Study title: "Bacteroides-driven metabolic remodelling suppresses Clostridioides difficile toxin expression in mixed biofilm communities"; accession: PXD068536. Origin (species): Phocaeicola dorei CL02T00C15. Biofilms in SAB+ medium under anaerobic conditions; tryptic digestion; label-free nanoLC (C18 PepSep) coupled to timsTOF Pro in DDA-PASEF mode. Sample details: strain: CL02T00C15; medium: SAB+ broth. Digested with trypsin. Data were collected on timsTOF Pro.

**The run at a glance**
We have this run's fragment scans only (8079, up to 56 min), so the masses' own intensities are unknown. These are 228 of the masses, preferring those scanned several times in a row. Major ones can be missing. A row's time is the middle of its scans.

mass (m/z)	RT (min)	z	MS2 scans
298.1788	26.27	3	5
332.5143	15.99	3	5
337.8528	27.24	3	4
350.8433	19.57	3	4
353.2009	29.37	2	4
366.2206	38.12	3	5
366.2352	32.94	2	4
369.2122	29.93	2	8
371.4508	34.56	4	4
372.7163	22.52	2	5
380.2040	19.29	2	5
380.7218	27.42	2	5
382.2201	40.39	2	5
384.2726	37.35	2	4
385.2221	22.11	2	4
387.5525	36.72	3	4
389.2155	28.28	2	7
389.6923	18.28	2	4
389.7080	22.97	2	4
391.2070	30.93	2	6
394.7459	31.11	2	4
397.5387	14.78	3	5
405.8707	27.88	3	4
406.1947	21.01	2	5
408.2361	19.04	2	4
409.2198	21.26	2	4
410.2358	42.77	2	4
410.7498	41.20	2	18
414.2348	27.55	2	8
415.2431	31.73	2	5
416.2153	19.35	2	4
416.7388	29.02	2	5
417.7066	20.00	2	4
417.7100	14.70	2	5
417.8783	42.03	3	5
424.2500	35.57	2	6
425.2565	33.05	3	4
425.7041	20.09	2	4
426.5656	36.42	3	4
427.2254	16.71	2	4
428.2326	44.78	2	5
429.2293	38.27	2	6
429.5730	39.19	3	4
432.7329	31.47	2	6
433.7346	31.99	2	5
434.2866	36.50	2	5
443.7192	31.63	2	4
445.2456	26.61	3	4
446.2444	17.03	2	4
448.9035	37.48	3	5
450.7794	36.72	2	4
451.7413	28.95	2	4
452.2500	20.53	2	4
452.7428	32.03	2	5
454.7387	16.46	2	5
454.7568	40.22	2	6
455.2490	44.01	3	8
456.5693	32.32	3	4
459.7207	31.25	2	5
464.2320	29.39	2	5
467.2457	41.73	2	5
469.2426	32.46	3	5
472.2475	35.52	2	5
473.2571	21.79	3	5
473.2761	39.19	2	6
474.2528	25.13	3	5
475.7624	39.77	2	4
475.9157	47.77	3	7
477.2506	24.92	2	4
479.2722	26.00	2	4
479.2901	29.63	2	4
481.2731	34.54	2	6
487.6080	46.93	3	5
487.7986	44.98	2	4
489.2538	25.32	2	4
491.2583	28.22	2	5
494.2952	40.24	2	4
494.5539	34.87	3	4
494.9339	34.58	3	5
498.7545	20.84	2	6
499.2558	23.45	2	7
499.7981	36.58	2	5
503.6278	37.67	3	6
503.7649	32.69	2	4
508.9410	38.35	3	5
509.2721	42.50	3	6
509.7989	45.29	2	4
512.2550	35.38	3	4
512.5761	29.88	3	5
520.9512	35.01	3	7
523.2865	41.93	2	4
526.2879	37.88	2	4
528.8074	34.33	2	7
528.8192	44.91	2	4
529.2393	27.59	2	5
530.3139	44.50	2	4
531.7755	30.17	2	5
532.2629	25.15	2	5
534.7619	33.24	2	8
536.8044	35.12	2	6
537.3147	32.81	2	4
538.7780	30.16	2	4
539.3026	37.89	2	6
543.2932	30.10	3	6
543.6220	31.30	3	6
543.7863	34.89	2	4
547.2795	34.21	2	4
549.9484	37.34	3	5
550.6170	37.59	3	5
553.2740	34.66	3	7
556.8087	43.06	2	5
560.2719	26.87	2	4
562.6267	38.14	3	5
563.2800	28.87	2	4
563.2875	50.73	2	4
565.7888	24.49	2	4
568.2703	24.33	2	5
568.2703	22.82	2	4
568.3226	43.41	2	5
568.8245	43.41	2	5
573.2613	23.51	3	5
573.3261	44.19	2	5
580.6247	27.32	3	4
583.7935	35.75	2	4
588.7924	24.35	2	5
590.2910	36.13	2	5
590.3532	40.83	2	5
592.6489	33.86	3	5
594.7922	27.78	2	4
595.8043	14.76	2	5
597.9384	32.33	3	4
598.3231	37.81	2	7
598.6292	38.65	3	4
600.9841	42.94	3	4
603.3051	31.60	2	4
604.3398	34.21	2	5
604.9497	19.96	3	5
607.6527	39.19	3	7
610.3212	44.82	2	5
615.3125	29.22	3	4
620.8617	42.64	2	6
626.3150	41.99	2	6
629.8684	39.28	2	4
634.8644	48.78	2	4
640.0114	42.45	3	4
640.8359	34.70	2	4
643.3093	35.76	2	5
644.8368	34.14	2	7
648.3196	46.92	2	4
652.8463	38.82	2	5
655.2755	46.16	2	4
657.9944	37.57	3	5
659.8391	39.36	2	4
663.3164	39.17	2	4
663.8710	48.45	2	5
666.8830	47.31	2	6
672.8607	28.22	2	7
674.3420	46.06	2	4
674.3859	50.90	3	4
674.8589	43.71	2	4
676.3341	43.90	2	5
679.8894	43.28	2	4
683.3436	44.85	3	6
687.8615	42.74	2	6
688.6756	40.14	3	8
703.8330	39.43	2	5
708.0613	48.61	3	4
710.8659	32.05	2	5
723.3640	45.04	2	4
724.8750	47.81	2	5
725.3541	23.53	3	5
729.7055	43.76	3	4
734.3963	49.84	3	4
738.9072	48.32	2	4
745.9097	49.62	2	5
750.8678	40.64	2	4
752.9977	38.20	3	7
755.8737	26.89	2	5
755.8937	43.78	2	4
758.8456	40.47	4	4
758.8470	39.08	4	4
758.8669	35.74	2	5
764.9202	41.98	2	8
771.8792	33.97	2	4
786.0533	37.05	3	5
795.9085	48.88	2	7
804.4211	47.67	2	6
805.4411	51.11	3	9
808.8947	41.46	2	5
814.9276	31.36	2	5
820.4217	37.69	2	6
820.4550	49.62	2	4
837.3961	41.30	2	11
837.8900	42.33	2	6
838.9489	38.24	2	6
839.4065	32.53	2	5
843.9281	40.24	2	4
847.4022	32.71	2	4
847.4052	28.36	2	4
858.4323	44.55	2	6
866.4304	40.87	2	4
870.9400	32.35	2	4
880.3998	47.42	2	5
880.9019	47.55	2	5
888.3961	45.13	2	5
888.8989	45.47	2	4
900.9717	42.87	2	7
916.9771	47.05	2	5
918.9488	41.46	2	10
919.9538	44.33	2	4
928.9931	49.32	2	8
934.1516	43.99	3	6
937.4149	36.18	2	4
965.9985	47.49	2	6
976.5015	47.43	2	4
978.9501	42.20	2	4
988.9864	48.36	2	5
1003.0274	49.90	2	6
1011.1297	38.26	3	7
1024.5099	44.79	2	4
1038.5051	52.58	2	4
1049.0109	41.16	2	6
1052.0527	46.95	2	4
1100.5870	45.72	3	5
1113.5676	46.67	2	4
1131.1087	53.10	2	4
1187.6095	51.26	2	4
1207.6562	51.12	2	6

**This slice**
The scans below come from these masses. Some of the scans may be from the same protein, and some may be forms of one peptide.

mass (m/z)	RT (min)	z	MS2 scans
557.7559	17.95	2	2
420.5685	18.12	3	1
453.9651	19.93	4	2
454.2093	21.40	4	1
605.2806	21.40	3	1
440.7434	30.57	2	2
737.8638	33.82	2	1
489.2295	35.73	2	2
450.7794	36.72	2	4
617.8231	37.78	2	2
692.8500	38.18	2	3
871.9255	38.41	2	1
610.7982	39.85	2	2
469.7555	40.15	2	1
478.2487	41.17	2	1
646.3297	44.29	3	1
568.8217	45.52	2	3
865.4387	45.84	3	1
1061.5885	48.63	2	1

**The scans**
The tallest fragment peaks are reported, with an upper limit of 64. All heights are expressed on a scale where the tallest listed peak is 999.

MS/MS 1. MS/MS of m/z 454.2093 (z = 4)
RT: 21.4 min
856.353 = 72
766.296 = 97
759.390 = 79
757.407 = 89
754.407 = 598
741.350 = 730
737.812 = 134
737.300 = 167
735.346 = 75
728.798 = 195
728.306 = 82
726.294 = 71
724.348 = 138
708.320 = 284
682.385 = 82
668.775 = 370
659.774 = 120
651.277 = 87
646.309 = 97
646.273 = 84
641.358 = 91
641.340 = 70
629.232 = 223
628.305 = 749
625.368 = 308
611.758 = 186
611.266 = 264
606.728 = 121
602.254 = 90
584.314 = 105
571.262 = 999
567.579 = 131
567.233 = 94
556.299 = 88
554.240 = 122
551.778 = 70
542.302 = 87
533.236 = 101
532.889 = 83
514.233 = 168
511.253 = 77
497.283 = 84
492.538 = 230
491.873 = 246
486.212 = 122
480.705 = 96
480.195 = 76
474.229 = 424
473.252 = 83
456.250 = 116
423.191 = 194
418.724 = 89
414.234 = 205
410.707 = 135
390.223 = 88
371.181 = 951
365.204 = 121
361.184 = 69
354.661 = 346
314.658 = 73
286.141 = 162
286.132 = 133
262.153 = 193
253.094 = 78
Peak annotations:
- 262.153: y(2)
- 286.132: y(5)++
- 354.661: y(6)++
- 423.191: y(7)++
- 480.705: y(8)++
- 491.873: y(12)+++
- 514.233: y(4)
- 554.240: y(9)++
- 567.579: y(14)+++
- 571.262: y(5)
- 611.758: y(10)++
- 659.774: y(11)-H2O++
- 668.775: y(11)++
- 708.320: y(6)
- 728.306: y(12)-H2O++
- 728.798: y(12)-NH3++
- 737.300: y(12)++
ID: INIHNN(deam)FDHHGHDSR (prob. 0.50) or INIHN(deam)NFDHHGHDSR (prob. 0.45)
The doubt is over which residue is modified.

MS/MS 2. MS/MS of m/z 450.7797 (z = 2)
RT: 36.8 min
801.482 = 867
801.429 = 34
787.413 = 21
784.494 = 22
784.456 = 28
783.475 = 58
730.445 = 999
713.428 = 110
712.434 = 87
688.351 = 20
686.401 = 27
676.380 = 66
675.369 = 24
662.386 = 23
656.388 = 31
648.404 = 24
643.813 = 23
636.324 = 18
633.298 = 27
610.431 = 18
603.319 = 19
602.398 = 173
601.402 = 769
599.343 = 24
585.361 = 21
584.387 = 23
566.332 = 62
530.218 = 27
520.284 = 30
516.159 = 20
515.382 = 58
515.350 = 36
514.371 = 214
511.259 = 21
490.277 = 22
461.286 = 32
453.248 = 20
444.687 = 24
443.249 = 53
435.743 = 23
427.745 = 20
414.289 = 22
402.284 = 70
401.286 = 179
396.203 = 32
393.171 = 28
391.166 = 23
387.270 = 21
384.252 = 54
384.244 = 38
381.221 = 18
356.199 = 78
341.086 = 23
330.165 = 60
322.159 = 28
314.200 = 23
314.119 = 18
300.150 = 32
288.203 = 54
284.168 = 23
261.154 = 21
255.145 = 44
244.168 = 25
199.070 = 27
Peak annotations:
- 288.203: y(2)
- 330.165: internal ESL
- 401.286: y(3)
- 443.249: internal ESLI
- 514.371: y(4)
- 601.402: y(5)
- 712.434: y(6)-H2O
- 730.445: y(6)
- 783.475: y(7)-H2O
- 784.456: y(7)-NH3
- 801.482: y(7)
ID: VAESLILR (prob. 0.99)

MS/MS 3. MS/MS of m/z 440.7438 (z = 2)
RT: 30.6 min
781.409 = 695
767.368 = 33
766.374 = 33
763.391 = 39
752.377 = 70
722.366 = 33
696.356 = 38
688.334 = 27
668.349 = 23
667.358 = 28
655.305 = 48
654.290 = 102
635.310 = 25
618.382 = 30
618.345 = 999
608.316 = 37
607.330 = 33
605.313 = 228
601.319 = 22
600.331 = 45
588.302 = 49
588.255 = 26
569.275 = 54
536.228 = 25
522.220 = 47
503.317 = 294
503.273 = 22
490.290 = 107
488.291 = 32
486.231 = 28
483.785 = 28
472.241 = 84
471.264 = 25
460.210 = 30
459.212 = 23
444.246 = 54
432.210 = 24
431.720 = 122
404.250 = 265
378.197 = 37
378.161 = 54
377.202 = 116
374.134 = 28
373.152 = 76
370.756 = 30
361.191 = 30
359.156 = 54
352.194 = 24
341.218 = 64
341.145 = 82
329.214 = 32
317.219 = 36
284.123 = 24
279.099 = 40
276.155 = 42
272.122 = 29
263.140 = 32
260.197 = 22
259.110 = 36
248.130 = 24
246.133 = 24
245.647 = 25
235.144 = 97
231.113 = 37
Peak annotations:
- 235.144: a(2)
- 260.197: y(2)
- 263.140: b(2)
- 279.099: internal YD
- 317.219: y(3)
- 359.156: internal DVSG
- 378.161: b(3)
- 404.250: y(4)
- 503.317: y(5)
- 600.331: y(6)-H2O
- 601.319: y(6)-NH3
- 618.345: y(6)
- 763.391: y(7)-H2O
- 781.409: y(7)
ID: VYDVSGLK (prob. 0.99)

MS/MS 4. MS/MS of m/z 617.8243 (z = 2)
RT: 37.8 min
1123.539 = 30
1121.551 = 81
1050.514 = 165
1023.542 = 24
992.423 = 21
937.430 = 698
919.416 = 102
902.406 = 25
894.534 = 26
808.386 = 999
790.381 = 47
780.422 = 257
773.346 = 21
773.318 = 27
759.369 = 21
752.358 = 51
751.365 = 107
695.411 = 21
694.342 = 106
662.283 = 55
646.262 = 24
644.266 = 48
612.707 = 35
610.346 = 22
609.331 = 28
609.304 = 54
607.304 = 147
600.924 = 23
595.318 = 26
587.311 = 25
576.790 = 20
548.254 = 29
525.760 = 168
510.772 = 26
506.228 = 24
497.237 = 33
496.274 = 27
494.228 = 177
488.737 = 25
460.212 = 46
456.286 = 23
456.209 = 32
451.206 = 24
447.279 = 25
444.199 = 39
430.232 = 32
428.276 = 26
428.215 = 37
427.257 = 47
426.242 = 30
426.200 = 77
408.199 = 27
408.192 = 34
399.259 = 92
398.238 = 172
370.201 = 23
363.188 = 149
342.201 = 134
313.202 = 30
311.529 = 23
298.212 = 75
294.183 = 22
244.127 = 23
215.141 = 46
Peak annotations:
- 298.212: b(3)
- 363.188: y(3)
- 399.259: a(4)
- 427.257: b(4)
- 460.212: y(9)-H2O++
- 494.228: y(4)
- 525.760: y(10)++
- 609.304: precursor-NH3++
- 694.342: y(6)
- 751.365: y(7)
- 790.381: y(8)-H2O
- 808.386: y(8)
- 919.416: y(9)-H2O
- 937.430: y(9)
- 1050.514: y(10)
- 1121.551: y(11)
ID: LAIEGGSLMSEK (prob. 0.99)

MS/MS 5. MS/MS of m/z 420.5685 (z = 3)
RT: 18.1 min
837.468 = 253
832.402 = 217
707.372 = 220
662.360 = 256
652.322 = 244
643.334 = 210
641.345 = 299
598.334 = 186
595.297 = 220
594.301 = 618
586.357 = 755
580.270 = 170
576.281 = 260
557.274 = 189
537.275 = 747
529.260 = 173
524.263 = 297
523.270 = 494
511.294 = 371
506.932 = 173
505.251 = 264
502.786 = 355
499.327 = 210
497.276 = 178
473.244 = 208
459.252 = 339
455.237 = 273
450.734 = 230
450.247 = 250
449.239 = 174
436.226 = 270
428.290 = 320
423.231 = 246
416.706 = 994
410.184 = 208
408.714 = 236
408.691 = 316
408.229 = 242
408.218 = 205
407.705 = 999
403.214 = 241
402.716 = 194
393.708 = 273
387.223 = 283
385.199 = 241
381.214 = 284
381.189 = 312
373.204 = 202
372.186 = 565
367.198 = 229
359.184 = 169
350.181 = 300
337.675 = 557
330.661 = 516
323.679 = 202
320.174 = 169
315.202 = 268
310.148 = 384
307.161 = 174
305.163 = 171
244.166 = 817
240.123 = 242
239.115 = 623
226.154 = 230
Peak annotations:
- 226.154: y(2)-H2O
- 239.115: b(2)
- 244.166: y(2)
- 310.148: b(3)
- 315.202: y(3)
- 337.675: b(6)++
- 372.186: b(7)-H2O++
- 381.189: b(7)++
- 407.705: b(8)-H2O++
- 416.706: b(8)++
- 423.231: b(4)
- 428.290: y(4)
- 473.244: b(9)++
- 499.327: y(5)
- 502.786: y(10)-NH3++
- 511.294: y(10)++
- 537.275: b(5)
- 586.357: y(6)
- 832.402: b(8)
- 837.468: y(8)
ID: THAINHSAIAPK (prob. 0.99)

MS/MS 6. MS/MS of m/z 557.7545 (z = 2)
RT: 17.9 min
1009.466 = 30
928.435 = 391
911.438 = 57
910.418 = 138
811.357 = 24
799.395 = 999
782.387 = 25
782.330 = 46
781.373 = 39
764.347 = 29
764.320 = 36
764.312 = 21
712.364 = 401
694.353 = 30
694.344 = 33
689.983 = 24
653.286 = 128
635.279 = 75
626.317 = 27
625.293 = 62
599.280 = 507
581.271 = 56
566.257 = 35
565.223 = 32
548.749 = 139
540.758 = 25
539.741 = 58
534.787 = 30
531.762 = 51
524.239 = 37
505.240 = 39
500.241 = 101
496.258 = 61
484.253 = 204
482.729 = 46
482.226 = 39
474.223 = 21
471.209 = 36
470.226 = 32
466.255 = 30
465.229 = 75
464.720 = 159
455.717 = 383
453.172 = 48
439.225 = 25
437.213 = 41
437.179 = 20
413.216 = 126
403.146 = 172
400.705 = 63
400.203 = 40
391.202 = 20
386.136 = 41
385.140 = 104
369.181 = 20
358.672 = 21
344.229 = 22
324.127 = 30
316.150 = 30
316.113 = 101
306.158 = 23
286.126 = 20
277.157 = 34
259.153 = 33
Peak annotations:
- 316.113: b(3)
- 316.150: internal SLD
- 385.140: b(4)-H2O
- 391.202: y(7)-H2O++
- 400.203: y(7)++
- 403.146: b(4)
- 413.216: y(3)
- 437.213: internal LDAH
- 453.172: internal DAHE
- 455.717: y(8)-H2O++
- 464.720: y(8)++
- 484.253: y(4)
- 500.241: y(9)++
- 548.749: precursor-H2O++
- 581.271: y(5)-H2O
- 599.280: y(5)
- 694.353: y(6)-H2O
- 712.364: y(6)
- 781.373: y(7)-H2O
- 799.395: y(7)
- 910.418: y(8)-H2O
- 928.435: y(8)
ID: DAESLDAHEK (prob. 0.99)

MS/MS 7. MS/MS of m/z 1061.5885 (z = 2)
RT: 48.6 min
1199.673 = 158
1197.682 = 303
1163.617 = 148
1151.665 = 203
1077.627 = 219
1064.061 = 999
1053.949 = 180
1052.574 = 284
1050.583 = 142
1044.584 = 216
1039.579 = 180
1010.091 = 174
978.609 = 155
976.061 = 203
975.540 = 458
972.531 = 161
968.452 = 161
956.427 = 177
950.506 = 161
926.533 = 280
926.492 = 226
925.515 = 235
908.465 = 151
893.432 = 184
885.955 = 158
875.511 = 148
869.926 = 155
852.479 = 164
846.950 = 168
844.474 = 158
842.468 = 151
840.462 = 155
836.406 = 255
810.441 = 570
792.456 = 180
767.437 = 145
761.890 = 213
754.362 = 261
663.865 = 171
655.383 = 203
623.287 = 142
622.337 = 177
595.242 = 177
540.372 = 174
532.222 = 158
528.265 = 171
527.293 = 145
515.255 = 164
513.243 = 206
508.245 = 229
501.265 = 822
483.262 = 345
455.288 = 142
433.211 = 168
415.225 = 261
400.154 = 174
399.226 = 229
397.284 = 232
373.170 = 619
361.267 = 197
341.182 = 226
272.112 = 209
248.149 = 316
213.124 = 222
Peak annotations:
- 373.170: b(4)
- 455.288: internal IDLI
- 483.262: b(5)-H2O
- 501.265: b(5)
- 792.456: b(8)-H2O
- 842.468: y(8)
- 846.950: b(16)++
- 875.511: y(16)++
- 908.465: b(9)-NH3
- 925.515: b(9)
- 1052.574: precursor-H2O++
- 1151.665: b(11)
- 1197.682: y(11)
ID: GDVTKPVIDLIEPEEGAVLK (prob. 0.90)

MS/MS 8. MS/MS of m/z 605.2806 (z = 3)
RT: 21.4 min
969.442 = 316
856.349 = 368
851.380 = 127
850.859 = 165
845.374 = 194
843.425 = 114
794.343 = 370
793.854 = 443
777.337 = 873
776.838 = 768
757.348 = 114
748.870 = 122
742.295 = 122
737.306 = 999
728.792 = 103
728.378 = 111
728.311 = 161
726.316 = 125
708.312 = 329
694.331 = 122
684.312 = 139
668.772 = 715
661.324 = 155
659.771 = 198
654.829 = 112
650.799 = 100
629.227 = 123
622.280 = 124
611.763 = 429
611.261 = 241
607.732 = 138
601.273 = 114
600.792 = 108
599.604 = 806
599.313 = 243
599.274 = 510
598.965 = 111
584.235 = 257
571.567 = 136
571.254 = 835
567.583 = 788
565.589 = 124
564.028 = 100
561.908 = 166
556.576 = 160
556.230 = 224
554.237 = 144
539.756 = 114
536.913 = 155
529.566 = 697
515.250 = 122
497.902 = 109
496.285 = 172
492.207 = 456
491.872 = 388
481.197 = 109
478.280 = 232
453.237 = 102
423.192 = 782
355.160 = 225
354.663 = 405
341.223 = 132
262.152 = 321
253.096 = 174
Peak annotations:
- 262.152: y(2)
- 341.223: b(3)
- 354.663: y(6)++
- 423.192: y(7)++
- 478.280: b(4)
- 491.872: y(12)+++
- 492.207: y(12)+++ M+1
- 529.566: y(13)+++
- 554.237: y(9)++
- 567.583: y(14)+++
- 571.254: y(5)
- 599.274: precursor-H2O+++
- 599.604: precursor-NH3+++
- 611.261: y(10)++
- 622.280: b(10)++
- 650.799: b(11)++
- 659.771: y(11)-H2O++
- 668.772: y(11)++
- 708.312: y(6)
- 728.311: y(12)-H2O++
- 728.792: y(12)-NH3++
- 737.306: y(12)++
- 776.838: b(13)++
- 777.337: b(13)++ M+1
- 793.854: y(13)++
- 845.374: y(7)
- 850.859: y(14)++
- 969.442: b(8)
ID: INIHN(deam)NFDHHGHDSR (prob. 0.85) or INIHNN(deam)FDHHGHDSR (prob. 0.15)
The doubt is over which residue is modified.

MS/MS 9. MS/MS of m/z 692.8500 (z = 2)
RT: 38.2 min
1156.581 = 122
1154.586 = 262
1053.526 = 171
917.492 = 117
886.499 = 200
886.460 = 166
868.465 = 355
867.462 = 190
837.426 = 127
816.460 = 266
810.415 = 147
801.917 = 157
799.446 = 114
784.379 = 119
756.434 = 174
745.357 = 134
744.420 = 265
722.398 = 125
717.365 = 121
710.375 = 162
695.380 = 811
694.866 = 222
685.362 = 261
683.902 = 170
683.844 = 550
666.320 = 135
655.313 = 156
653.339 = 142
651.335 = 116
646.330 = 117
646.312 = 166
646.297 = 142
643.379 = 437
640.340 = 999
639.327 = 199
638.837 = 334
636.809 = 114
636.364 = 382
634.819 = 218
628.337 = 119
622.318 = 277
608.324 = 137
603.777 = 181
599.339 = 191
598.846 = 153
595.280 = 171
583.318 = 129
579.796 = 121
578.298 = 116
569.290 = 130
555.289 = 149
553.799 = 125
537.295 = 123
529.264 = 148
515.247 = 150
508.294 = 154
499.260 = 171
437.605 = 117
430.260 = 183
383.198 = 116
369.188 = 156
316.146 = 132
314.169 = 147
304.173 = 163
Peak annotations:
- 304.173: a(3)
- 369.188: y(3)
- 569.290: y(11)-NH3++
- 583.318: y(5)
- 622.318: y(6)-H2O
- 640.340: y(6)
- 683.844: precursor-H2O++
- 745.357: b(7)
- 784.379: b(8)-H2O
- 867.462: y(8)
- 1053.526: y(10)
- 1154.586: y(11)
ID: VMTGENIGTLVHN (prob. 0.99)

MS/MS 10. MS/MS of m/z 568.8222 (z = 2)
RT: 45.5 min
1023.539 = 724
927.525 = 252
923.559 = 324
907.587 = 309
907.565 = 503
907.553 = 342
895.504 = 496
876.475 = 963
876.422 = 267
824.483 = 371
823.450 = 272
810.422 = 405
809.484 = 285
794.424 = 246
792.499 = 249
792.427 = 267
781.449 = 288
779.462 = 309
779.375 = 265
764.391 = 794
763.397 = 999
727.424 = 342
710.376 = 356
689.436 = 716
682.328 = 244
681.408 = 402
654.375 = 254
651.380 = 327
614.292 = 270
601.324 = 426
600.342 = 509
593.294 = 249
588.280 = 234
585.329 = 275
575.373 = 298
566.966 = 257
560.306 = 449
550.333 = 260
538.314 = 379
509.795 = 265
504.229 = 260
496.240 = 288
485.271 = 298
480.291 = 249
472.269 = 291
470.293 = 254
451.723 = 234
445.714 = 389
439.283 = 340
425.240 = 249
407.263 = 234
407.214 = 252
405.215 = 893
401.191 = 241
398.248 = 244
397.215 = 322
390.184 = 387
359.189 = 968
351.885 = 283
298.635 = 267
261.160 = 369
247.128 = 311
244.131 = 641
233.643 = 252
Peak annotations:
- 244.131: y(2)-H2O
- 261.160: b(2)
- 359.189: y(3)
- 472.269: y(4)
- 560.306: precursor-NH3++
- 600.342: y(5)
- 763.397: y(6)
- 876.475: y(7)
- 1023.539: y(8)
ID: LFIYQIPDK (prob. 0.99)

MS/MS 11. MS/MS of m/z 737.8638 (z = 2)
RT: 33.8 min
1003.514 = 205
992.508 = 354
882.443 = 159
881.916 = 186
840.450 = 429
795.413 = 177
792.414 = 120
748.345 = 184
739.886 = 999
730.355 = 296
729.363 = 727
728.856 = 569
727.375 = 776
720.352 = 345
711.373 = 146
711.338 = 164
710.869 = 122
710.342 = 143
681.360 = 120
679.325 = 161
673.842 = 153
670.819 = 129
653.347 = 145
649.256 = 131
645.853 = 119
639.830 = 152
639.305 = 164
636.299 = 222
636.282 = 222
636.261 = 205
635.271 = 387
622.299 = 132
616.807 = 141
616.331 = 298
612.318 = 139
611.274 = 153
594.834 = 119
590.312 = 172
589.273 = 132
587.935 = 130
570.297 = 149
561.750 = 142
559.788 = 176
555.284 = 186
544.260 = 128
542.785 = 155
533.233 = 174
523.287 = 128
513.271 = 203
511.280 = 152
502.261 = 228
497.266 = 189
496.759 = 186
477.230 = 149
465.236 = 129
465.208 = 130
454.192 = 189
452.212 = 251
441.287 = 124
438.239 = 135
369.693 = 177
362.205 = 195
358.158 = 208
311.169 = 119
Peak annotations:
- 358.158: b(3)
- 362.205: y(3)
- 454.192: b(4)-H2O
- 477.230: y(4)
- 502.261: y(8)++
- 590.312: y(5)
- 635.271: b(5)
- 710.342: y(6)-NH3
- 720.352: a(6)
- 727.375: y(6)
- 728.856: precursor-H2O++
- 729.363: precursor-NH3++
- 730.355: b(6)-H2O
- 748.345: b(6)
- 840.450: y(7)
- 1003.514: y(8)
ID: EDINYIHIDSQK (prob. 0.99)

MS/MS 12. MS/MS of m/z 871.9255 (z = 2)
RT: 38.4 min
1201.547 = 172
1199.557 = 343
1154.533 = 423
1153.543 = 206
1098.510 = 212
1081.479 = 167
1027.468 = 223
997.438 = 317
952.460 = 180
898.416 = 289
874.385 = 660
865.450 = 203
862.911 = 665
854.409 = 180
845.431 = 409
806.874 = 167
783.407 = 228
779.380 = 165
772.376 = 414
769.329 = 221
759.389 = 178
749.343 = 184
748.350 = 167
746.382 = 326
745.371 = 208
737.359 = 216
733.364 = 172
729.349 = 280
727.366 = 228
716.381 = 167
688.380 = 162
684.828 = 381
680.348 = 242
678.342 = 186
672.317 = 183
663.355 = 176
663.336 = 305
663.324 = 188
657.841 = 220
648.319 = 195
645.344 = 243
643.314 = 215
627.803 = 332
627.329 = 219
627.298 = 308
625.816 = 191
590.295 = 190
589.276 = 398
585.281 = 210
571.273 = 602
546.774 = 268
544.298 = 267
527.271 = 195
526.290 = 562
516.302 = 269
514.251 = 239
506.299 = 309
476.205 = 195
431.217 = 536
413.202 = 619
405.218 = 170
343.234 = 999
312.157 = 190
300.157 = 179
Peak annotations:
- 312.157: b(3)-H2O
- 343.234: y(3)
- 413.202: b(4)-H2O
- 431.217: b(4)
- 506.299: y(4)
- 516.302: a(5)
- 526.290: b(5)-H2O
- 544.298: b(5)
- 627.329: b(6)-H2O
- 645.344: b(6)
- 648.319: y(11)-NH3++
- 716.381: b(7)
- 783.407: y(6)
- 806.874: y(14)-NH3++
- 845.431: b(8)
- 862.911: precursor-H2O++
- 898.416: y(7)
- 1027.468: y(8)
- 1081.479: y(9)-NH3
- 1098.510: y(9)
- 1199.557: y(10)
ID: LSETITAEDNYYPVK (prob. 0.99)

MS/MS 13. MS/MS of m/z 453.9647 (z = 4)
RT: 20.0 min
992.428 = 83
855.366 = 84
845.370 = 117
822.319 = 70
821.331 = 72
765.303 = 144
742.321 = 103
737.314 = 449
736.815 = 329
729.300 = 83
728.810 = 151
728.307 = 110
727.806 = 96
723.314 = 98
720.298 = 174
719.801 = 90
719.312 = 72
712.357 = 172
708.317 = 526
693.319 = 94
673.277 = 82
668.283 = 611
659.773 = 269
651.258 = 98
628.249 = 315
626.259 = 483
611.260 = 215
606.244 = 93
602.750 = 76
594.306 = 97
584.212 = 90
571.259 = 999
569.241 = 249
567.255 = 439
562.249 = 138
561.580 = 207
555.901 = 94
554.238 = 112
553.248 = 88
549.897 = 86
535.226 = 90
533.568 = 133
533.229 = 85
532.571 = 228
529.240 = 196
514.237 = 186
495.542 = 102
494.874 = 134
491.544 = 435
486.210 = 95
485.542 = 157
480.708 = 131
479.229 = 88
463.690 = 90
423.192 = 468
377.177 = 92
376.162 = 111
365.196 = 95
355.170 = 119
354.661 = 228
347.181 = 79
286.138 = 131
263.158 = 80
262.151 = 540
Compared with scan 8, the neutral mass is about 0.99 Da lighter. Recurring here: that scan's y(2), y(5), y(6), y(6)++, y(7), y(7)++, y(9)++ and y(10)++. Shifted by that mass, divided by the ion's charge: that scan's y(11)++ to 668.283, y(12)++ to 736.815, y(12)+++ to 491.544, y(13)+++ to 529.240, y(14)+++ to 567.255.
Peak annotations:
- 262.151: y(2)
- 286.138: y(5)++
- 354.661: y(6)++
- 365.196: internal NIH
- 376.162: internal NNF
- 377.177: y(3)
- 423.192: y(7)++
- 480.708: y(8)++
- 491.544: y(12)+++
- 514.237: y(4)
- 529.240: y(13)+++
- 553.248: y(5)-H2O
- 554.238: y(9)++
- 567.255: y(14)+++
- 571.259: y(5)
- 602.750: y(10)-NH3++
- 611.260: y(10)++
- 659.773: y(11)-NH3++
- 668.283: y(11)++
- 708.317: y(6)
- 727.806: y(12)-H2O++
- 728.307: y(12)-NH3++
- 728.810: y(12)-NH3++ M+1
- 736.815: y(12)++
- 737.314: y(12)++ M+1
- 845.370: y(7)
ID: INIHNNFDHHGHDSR (prob. 0.99)

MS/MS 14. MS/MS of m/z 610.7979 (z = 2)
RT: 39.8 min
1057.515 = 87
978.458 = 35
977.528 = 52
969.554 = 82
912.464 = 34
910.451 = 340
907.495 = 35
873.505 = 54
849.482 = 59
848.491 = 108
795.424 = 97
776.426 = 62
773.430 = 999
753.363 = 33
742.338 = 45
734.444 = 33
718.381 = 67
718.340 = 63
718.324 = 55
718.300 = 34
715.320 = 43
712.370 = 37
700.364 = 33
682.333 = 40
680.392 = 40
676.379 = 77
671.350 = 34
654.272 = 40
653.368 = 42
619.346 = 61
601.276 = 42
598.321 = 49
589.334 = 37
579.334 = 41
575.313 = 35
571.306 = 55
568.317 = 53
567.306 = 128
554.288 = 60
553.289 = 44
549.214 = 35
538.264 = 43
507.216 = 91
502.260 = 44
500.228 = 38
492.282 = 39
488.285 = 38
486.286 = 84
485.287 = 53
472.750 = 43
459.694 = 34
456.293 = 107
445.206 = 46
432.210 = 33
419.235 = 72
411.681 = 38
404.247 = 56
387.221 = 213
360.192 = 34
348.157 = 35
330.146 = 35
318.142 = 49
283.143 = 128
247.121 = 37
Peak annotations:
- 283.143: a(2)
- 387.221: y(4)-NH3
- 404.247: y(4)
- 567.306: y(5)
- 654.272: b(5)
- 680.392: y(6)
- 795.424: y(7)
- 910.451: y(8)
- 1057.515: y(9)
ID: YFDDIYVASK (prob. 0.99)

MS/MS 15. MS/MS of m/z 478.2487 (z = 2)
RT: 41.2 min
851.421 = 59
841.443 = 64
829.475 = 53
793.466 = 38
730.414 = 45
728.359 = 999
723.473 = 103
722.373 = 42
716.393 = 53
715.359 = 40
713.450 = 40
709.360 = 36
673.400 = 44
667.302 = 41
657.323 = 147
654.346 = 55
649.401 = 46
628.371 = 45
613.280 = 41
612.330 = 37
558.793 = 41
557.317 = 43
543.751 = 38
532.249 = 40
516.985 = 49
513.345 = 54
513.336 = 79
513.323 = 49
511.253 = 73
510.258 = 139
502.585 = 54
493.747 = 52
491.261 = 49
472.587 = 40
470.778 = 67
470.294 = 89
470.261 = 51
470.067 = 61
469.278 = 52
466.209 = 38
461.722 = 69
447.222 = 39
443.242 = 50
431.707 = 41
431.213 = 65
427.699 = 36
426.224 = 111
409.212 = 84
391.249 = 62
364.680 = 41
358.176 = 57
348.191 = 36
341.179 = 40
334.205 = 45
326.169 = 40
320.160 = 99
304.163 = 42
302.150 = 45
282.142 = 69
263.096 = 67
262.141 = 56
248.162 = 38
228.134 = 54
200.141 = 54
Peak annotations:
- 200.141: a(2)
- 228.134: b(2)
- 262.141: y(2)
- 282.142: b(3)-NH3
- 320.160: y(5)-H2O++
- 364.680: y(6)++
- 409.212: y(3)
- 510.258: y(4)
- 657.323: y(5)
- 728.359: y(6)
- 841.443: y(7)
ID: NIAFTFDK (prob. 0.99)

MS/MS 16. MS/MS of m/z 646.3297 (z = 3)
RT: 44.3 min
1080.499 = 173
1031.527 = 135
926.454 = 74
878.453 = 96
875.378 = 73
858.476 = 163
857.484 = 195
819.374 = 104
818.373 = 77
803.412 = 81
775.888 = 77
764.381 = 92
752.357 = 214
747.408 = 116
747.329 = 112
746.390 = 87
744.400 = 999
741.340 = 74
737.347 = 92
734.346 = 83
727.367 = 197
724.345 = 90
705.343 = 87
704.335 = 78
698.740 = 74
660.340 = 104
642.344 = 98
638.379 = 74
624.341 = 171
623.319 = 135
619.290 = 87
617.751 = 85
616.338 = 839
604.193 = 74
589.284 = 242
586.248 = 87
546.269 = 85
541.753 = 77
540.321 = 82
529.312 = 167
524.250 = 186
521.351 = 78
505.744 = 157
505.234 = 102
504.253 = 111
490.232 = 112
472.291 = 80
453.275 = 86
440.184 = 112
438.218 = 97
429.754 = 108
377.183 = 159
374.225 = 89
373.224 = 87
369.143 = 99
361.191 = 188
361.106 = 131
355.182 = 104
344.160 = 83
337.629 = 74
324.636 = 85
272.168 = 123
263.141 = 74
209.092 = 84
Peak annotations:
- 263.141: b(2)
- 272.168: y(2)
- 373.224: y(3)
- 377.183: b(3)
- 472.291: y(4)
- 490.232: internal NFVE
- 524.250: b(4)
- 529.312: y(5)
- 616.338: y(6)
- 623.319: b(5)
- 727.367: y(7)-NH3
- 734.346: b(6)-H2O
- 744.400: y(7)
- 752.357: b(6)
- 857.484: y(8)
- 878.453: y(16)-H2O++
- 1080.499: b(9)
ID: YVNFVEEQAIQSGVTPR (prob. 0.99)

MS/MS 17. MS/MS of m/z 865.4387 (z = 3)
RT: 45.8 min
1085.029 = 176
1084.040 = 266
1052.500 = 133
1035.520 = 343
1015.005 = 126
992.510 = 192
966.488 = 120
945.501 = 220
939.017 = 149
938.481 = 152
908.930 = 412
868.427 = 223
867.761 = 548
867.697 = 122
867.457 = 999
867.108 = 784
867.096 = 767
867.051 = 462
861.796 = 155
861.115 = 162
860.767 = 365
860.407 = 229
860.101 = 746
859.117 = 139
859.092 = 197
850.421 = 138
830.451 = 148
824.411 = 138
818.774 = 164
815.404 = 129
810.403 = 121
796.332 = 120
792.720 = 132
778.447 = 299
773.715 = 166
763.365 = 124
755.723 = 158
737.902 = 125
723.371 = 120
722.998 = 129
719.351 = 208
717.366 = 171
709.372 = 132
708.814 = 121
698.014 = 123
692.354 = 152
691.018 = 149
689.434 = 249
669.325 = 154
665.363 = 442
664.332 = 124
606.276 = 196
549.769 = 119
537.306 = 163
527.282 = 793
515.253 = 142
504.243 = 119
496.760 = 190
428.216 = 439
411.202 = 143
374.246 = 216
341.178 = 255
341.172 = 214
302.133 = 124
Peak annotations:
- 374.246: b(3)
- 537.306: b(4)
- 606.276: y(5)
- 665.363: b(5)
- 719.351: y(6)
- 737.902: b(12)++
- 778.447: b(6)
- 830.451: b(14)++
- 860.407: y(15)++
- 908.930: y(16)++
- 938.481: b(16)++
ID: LFIYQIPDKELNANSEITDKNE (prob. 0.90)

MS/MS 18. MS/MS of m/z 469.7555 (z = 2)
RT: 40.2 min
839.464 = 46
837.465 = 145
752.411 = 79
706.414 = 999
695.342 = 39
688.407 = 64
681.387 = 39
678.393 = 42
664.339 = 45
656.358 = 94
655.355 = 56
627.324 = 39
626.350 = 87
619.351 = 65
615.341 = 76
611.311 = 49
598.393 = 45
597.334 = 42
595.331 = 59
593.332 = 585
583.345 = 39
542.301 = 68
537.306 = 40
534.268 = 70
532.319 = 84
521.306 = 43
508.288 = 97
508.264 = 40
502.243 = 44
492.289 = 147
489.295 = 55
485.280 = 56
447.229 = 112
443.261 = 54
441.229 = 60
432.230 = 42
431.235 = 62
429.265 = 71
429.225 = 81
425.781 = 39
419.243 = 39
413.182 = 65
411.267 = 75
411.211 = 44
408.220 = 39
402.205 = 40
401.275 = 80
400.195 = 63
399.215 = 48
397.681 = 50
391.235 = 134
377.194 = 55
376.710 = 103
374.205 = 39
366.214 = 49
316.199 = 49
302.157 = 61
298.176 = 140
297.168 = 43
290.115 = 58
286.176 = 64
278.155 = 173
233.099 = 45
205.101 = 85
Peak annotations:
- 205.101: a(2)
- 233.099: b(2)
- 278.155: y(2)
- 297.168: y(5)++
- 374.205: y(3)-NH3
- 391.235: y(3)
- 429.225: b(4)-H2O
- 447.229: b(4)
- 492.289: y(4)
- 593.332: y(5)
- 688.407: y(6)-H2O
- 706.414: y(6)
- 837.465: y(7)
ID: TMLTTIMK (prob. 0.99)

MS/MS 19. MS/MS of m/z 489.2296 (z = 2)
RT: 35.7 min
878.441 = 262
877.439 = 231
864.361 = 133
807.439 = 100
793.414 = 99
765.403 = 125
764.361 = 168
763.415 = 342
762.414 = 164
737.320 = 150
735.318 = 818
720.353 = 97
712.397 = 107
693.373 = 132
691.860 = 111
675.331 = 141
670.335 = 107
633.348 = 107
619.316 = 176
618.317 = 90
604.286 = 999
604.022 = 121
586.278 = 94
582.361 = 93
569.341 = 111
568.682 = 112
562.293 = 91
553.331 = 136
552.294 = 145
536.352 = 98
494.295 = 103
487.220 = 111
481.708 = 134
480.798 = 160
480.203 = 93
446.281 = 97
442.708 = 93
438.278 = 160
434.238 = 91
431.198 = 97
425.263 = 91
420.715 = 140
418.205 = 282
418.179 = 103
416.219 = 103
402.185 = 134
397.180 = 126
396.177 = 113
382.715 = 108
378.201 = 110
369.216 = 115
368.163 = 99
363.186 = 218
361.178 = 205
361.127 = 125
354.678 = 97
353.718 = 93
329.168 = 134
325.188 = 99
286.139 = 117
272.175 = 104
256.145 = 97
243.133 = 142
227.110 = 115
Peak annotations:
- 243.133: b(2)
- 361.178: y(3)
- 368.163: y(6)++
- 418.205: y(4)
- 586.278: y(5)-H2O
- 604.286: y(5)
- 735.318: y(6)
- 864.361: y(7)
ID: IEMWGEGR (prob. 0.98)

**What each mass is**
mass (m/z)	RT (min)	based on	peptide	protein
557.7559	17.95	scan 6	DAESLDAHEK	Antibiotic biosynthesis monooxygenase (A0A5C6KWI9)
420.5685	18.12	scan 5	THAINHSAIAPK	RagB/SusD family nutrient uptake outer membrane protein (A0A4Q5HYQ3)
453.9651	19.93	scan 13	INIHNNFDHHGHDSR	DUF4625 domain-containing protein (A0AB35C652)
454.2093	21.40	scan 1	INIHNN(deam)FDHHGHDSR (site uncertain)	DUF4625 domain-containing protein (A0AB35C652)
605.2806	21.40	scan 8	INIHN(deam)NFDHHGHDSR (site uncertain)	DUF4625 domain-containing protein (A0AB35C652)
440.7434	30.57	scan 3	VYDVSGLK	DUF4625 domain-containing protein (A0AB35C652)
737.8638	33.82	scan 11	EDINYIHIDSQK	DUF4249 domain-containing protein (A0AA95HLX9)
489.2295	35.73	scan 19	IEMWGEGR	RagB/SusD family nutrient uptake outer membrane protein (A0A4Q5HYQ3)
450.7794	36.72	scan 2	VAESLILR	ddl
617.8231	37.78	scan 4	LAIEGGSLMSEK	RagB/SusD family nutrient uptake outer membrane protein (A0A4Q5HYQ3)
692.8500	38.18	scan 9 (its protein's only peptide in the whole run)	VMTGENIGTLVHN	pyrH (rests on one peptide)
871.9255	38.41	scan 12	LSETITAEDNYYPVK	DUF4249 domain-containing protein (A0AA95HLX9)
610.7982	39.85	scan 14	YFDDIYVASK	Lipoprotein (A0AAE4LYW5)
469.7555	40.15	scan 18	TMLTTIMK	RagB/SusD family nutrient uptake outer membrane protein (A0A4Q5HYQ3)
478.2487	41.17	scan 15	NIAFTFDK	DUF4625 domain-containing protein (A0AB35C652)
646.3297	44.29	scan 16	YVNFVEEQAIQSGVTPR	Lipoprotein (A0AAE4LYW5)
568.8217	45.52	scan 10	LFIYQIPDK	RagB/SusD family nutrient uptake outer membrane protein (A0A4Q5HYQ3)
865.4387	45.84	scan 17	LFIYQIPDKELNANSEITDKNE	RagB/SusD family nutrient uptake outer membrane protein (A0A4Q5HYQ3)
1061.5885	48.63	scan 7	GDVTKPVIDLIEPEEGAVLK	DUF4625 domain-containing protein (A0AB35C652)

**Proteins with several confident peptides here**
- Scans 1, 3, 7, 8, 13 and 15: 4 peptides of DUF4625 domain-containing protein (KSU80_09380, A0AB35C652). These scans cover residues 29-48, 72-86 and 92-107 of its 164 residues.
- Scans 4, 5, 10, 17, 18 and 19: 6 peptides of RagB/SusD family nutrient uptake outer membrane protein (F2Y51_05465, A0A4Q5HYQ3). These scans cover residues 254-265, 404-411, 436-443, 458-469 and 477-498 of its 498 residues.
- Scans 11 and 12: 2 peptides of DUF4249 domain-containing protein (QNN11_19110, A0AA95HLX9). These scans cover residues 73-87 and 246-257 of its 328 residues.
- Scans 14 and 16: 2 peptides of Lipoprotein (RVH45_23635, A0AAE4LYW5). These scans cover residues 359-368 and 538-554 of its 691 residues.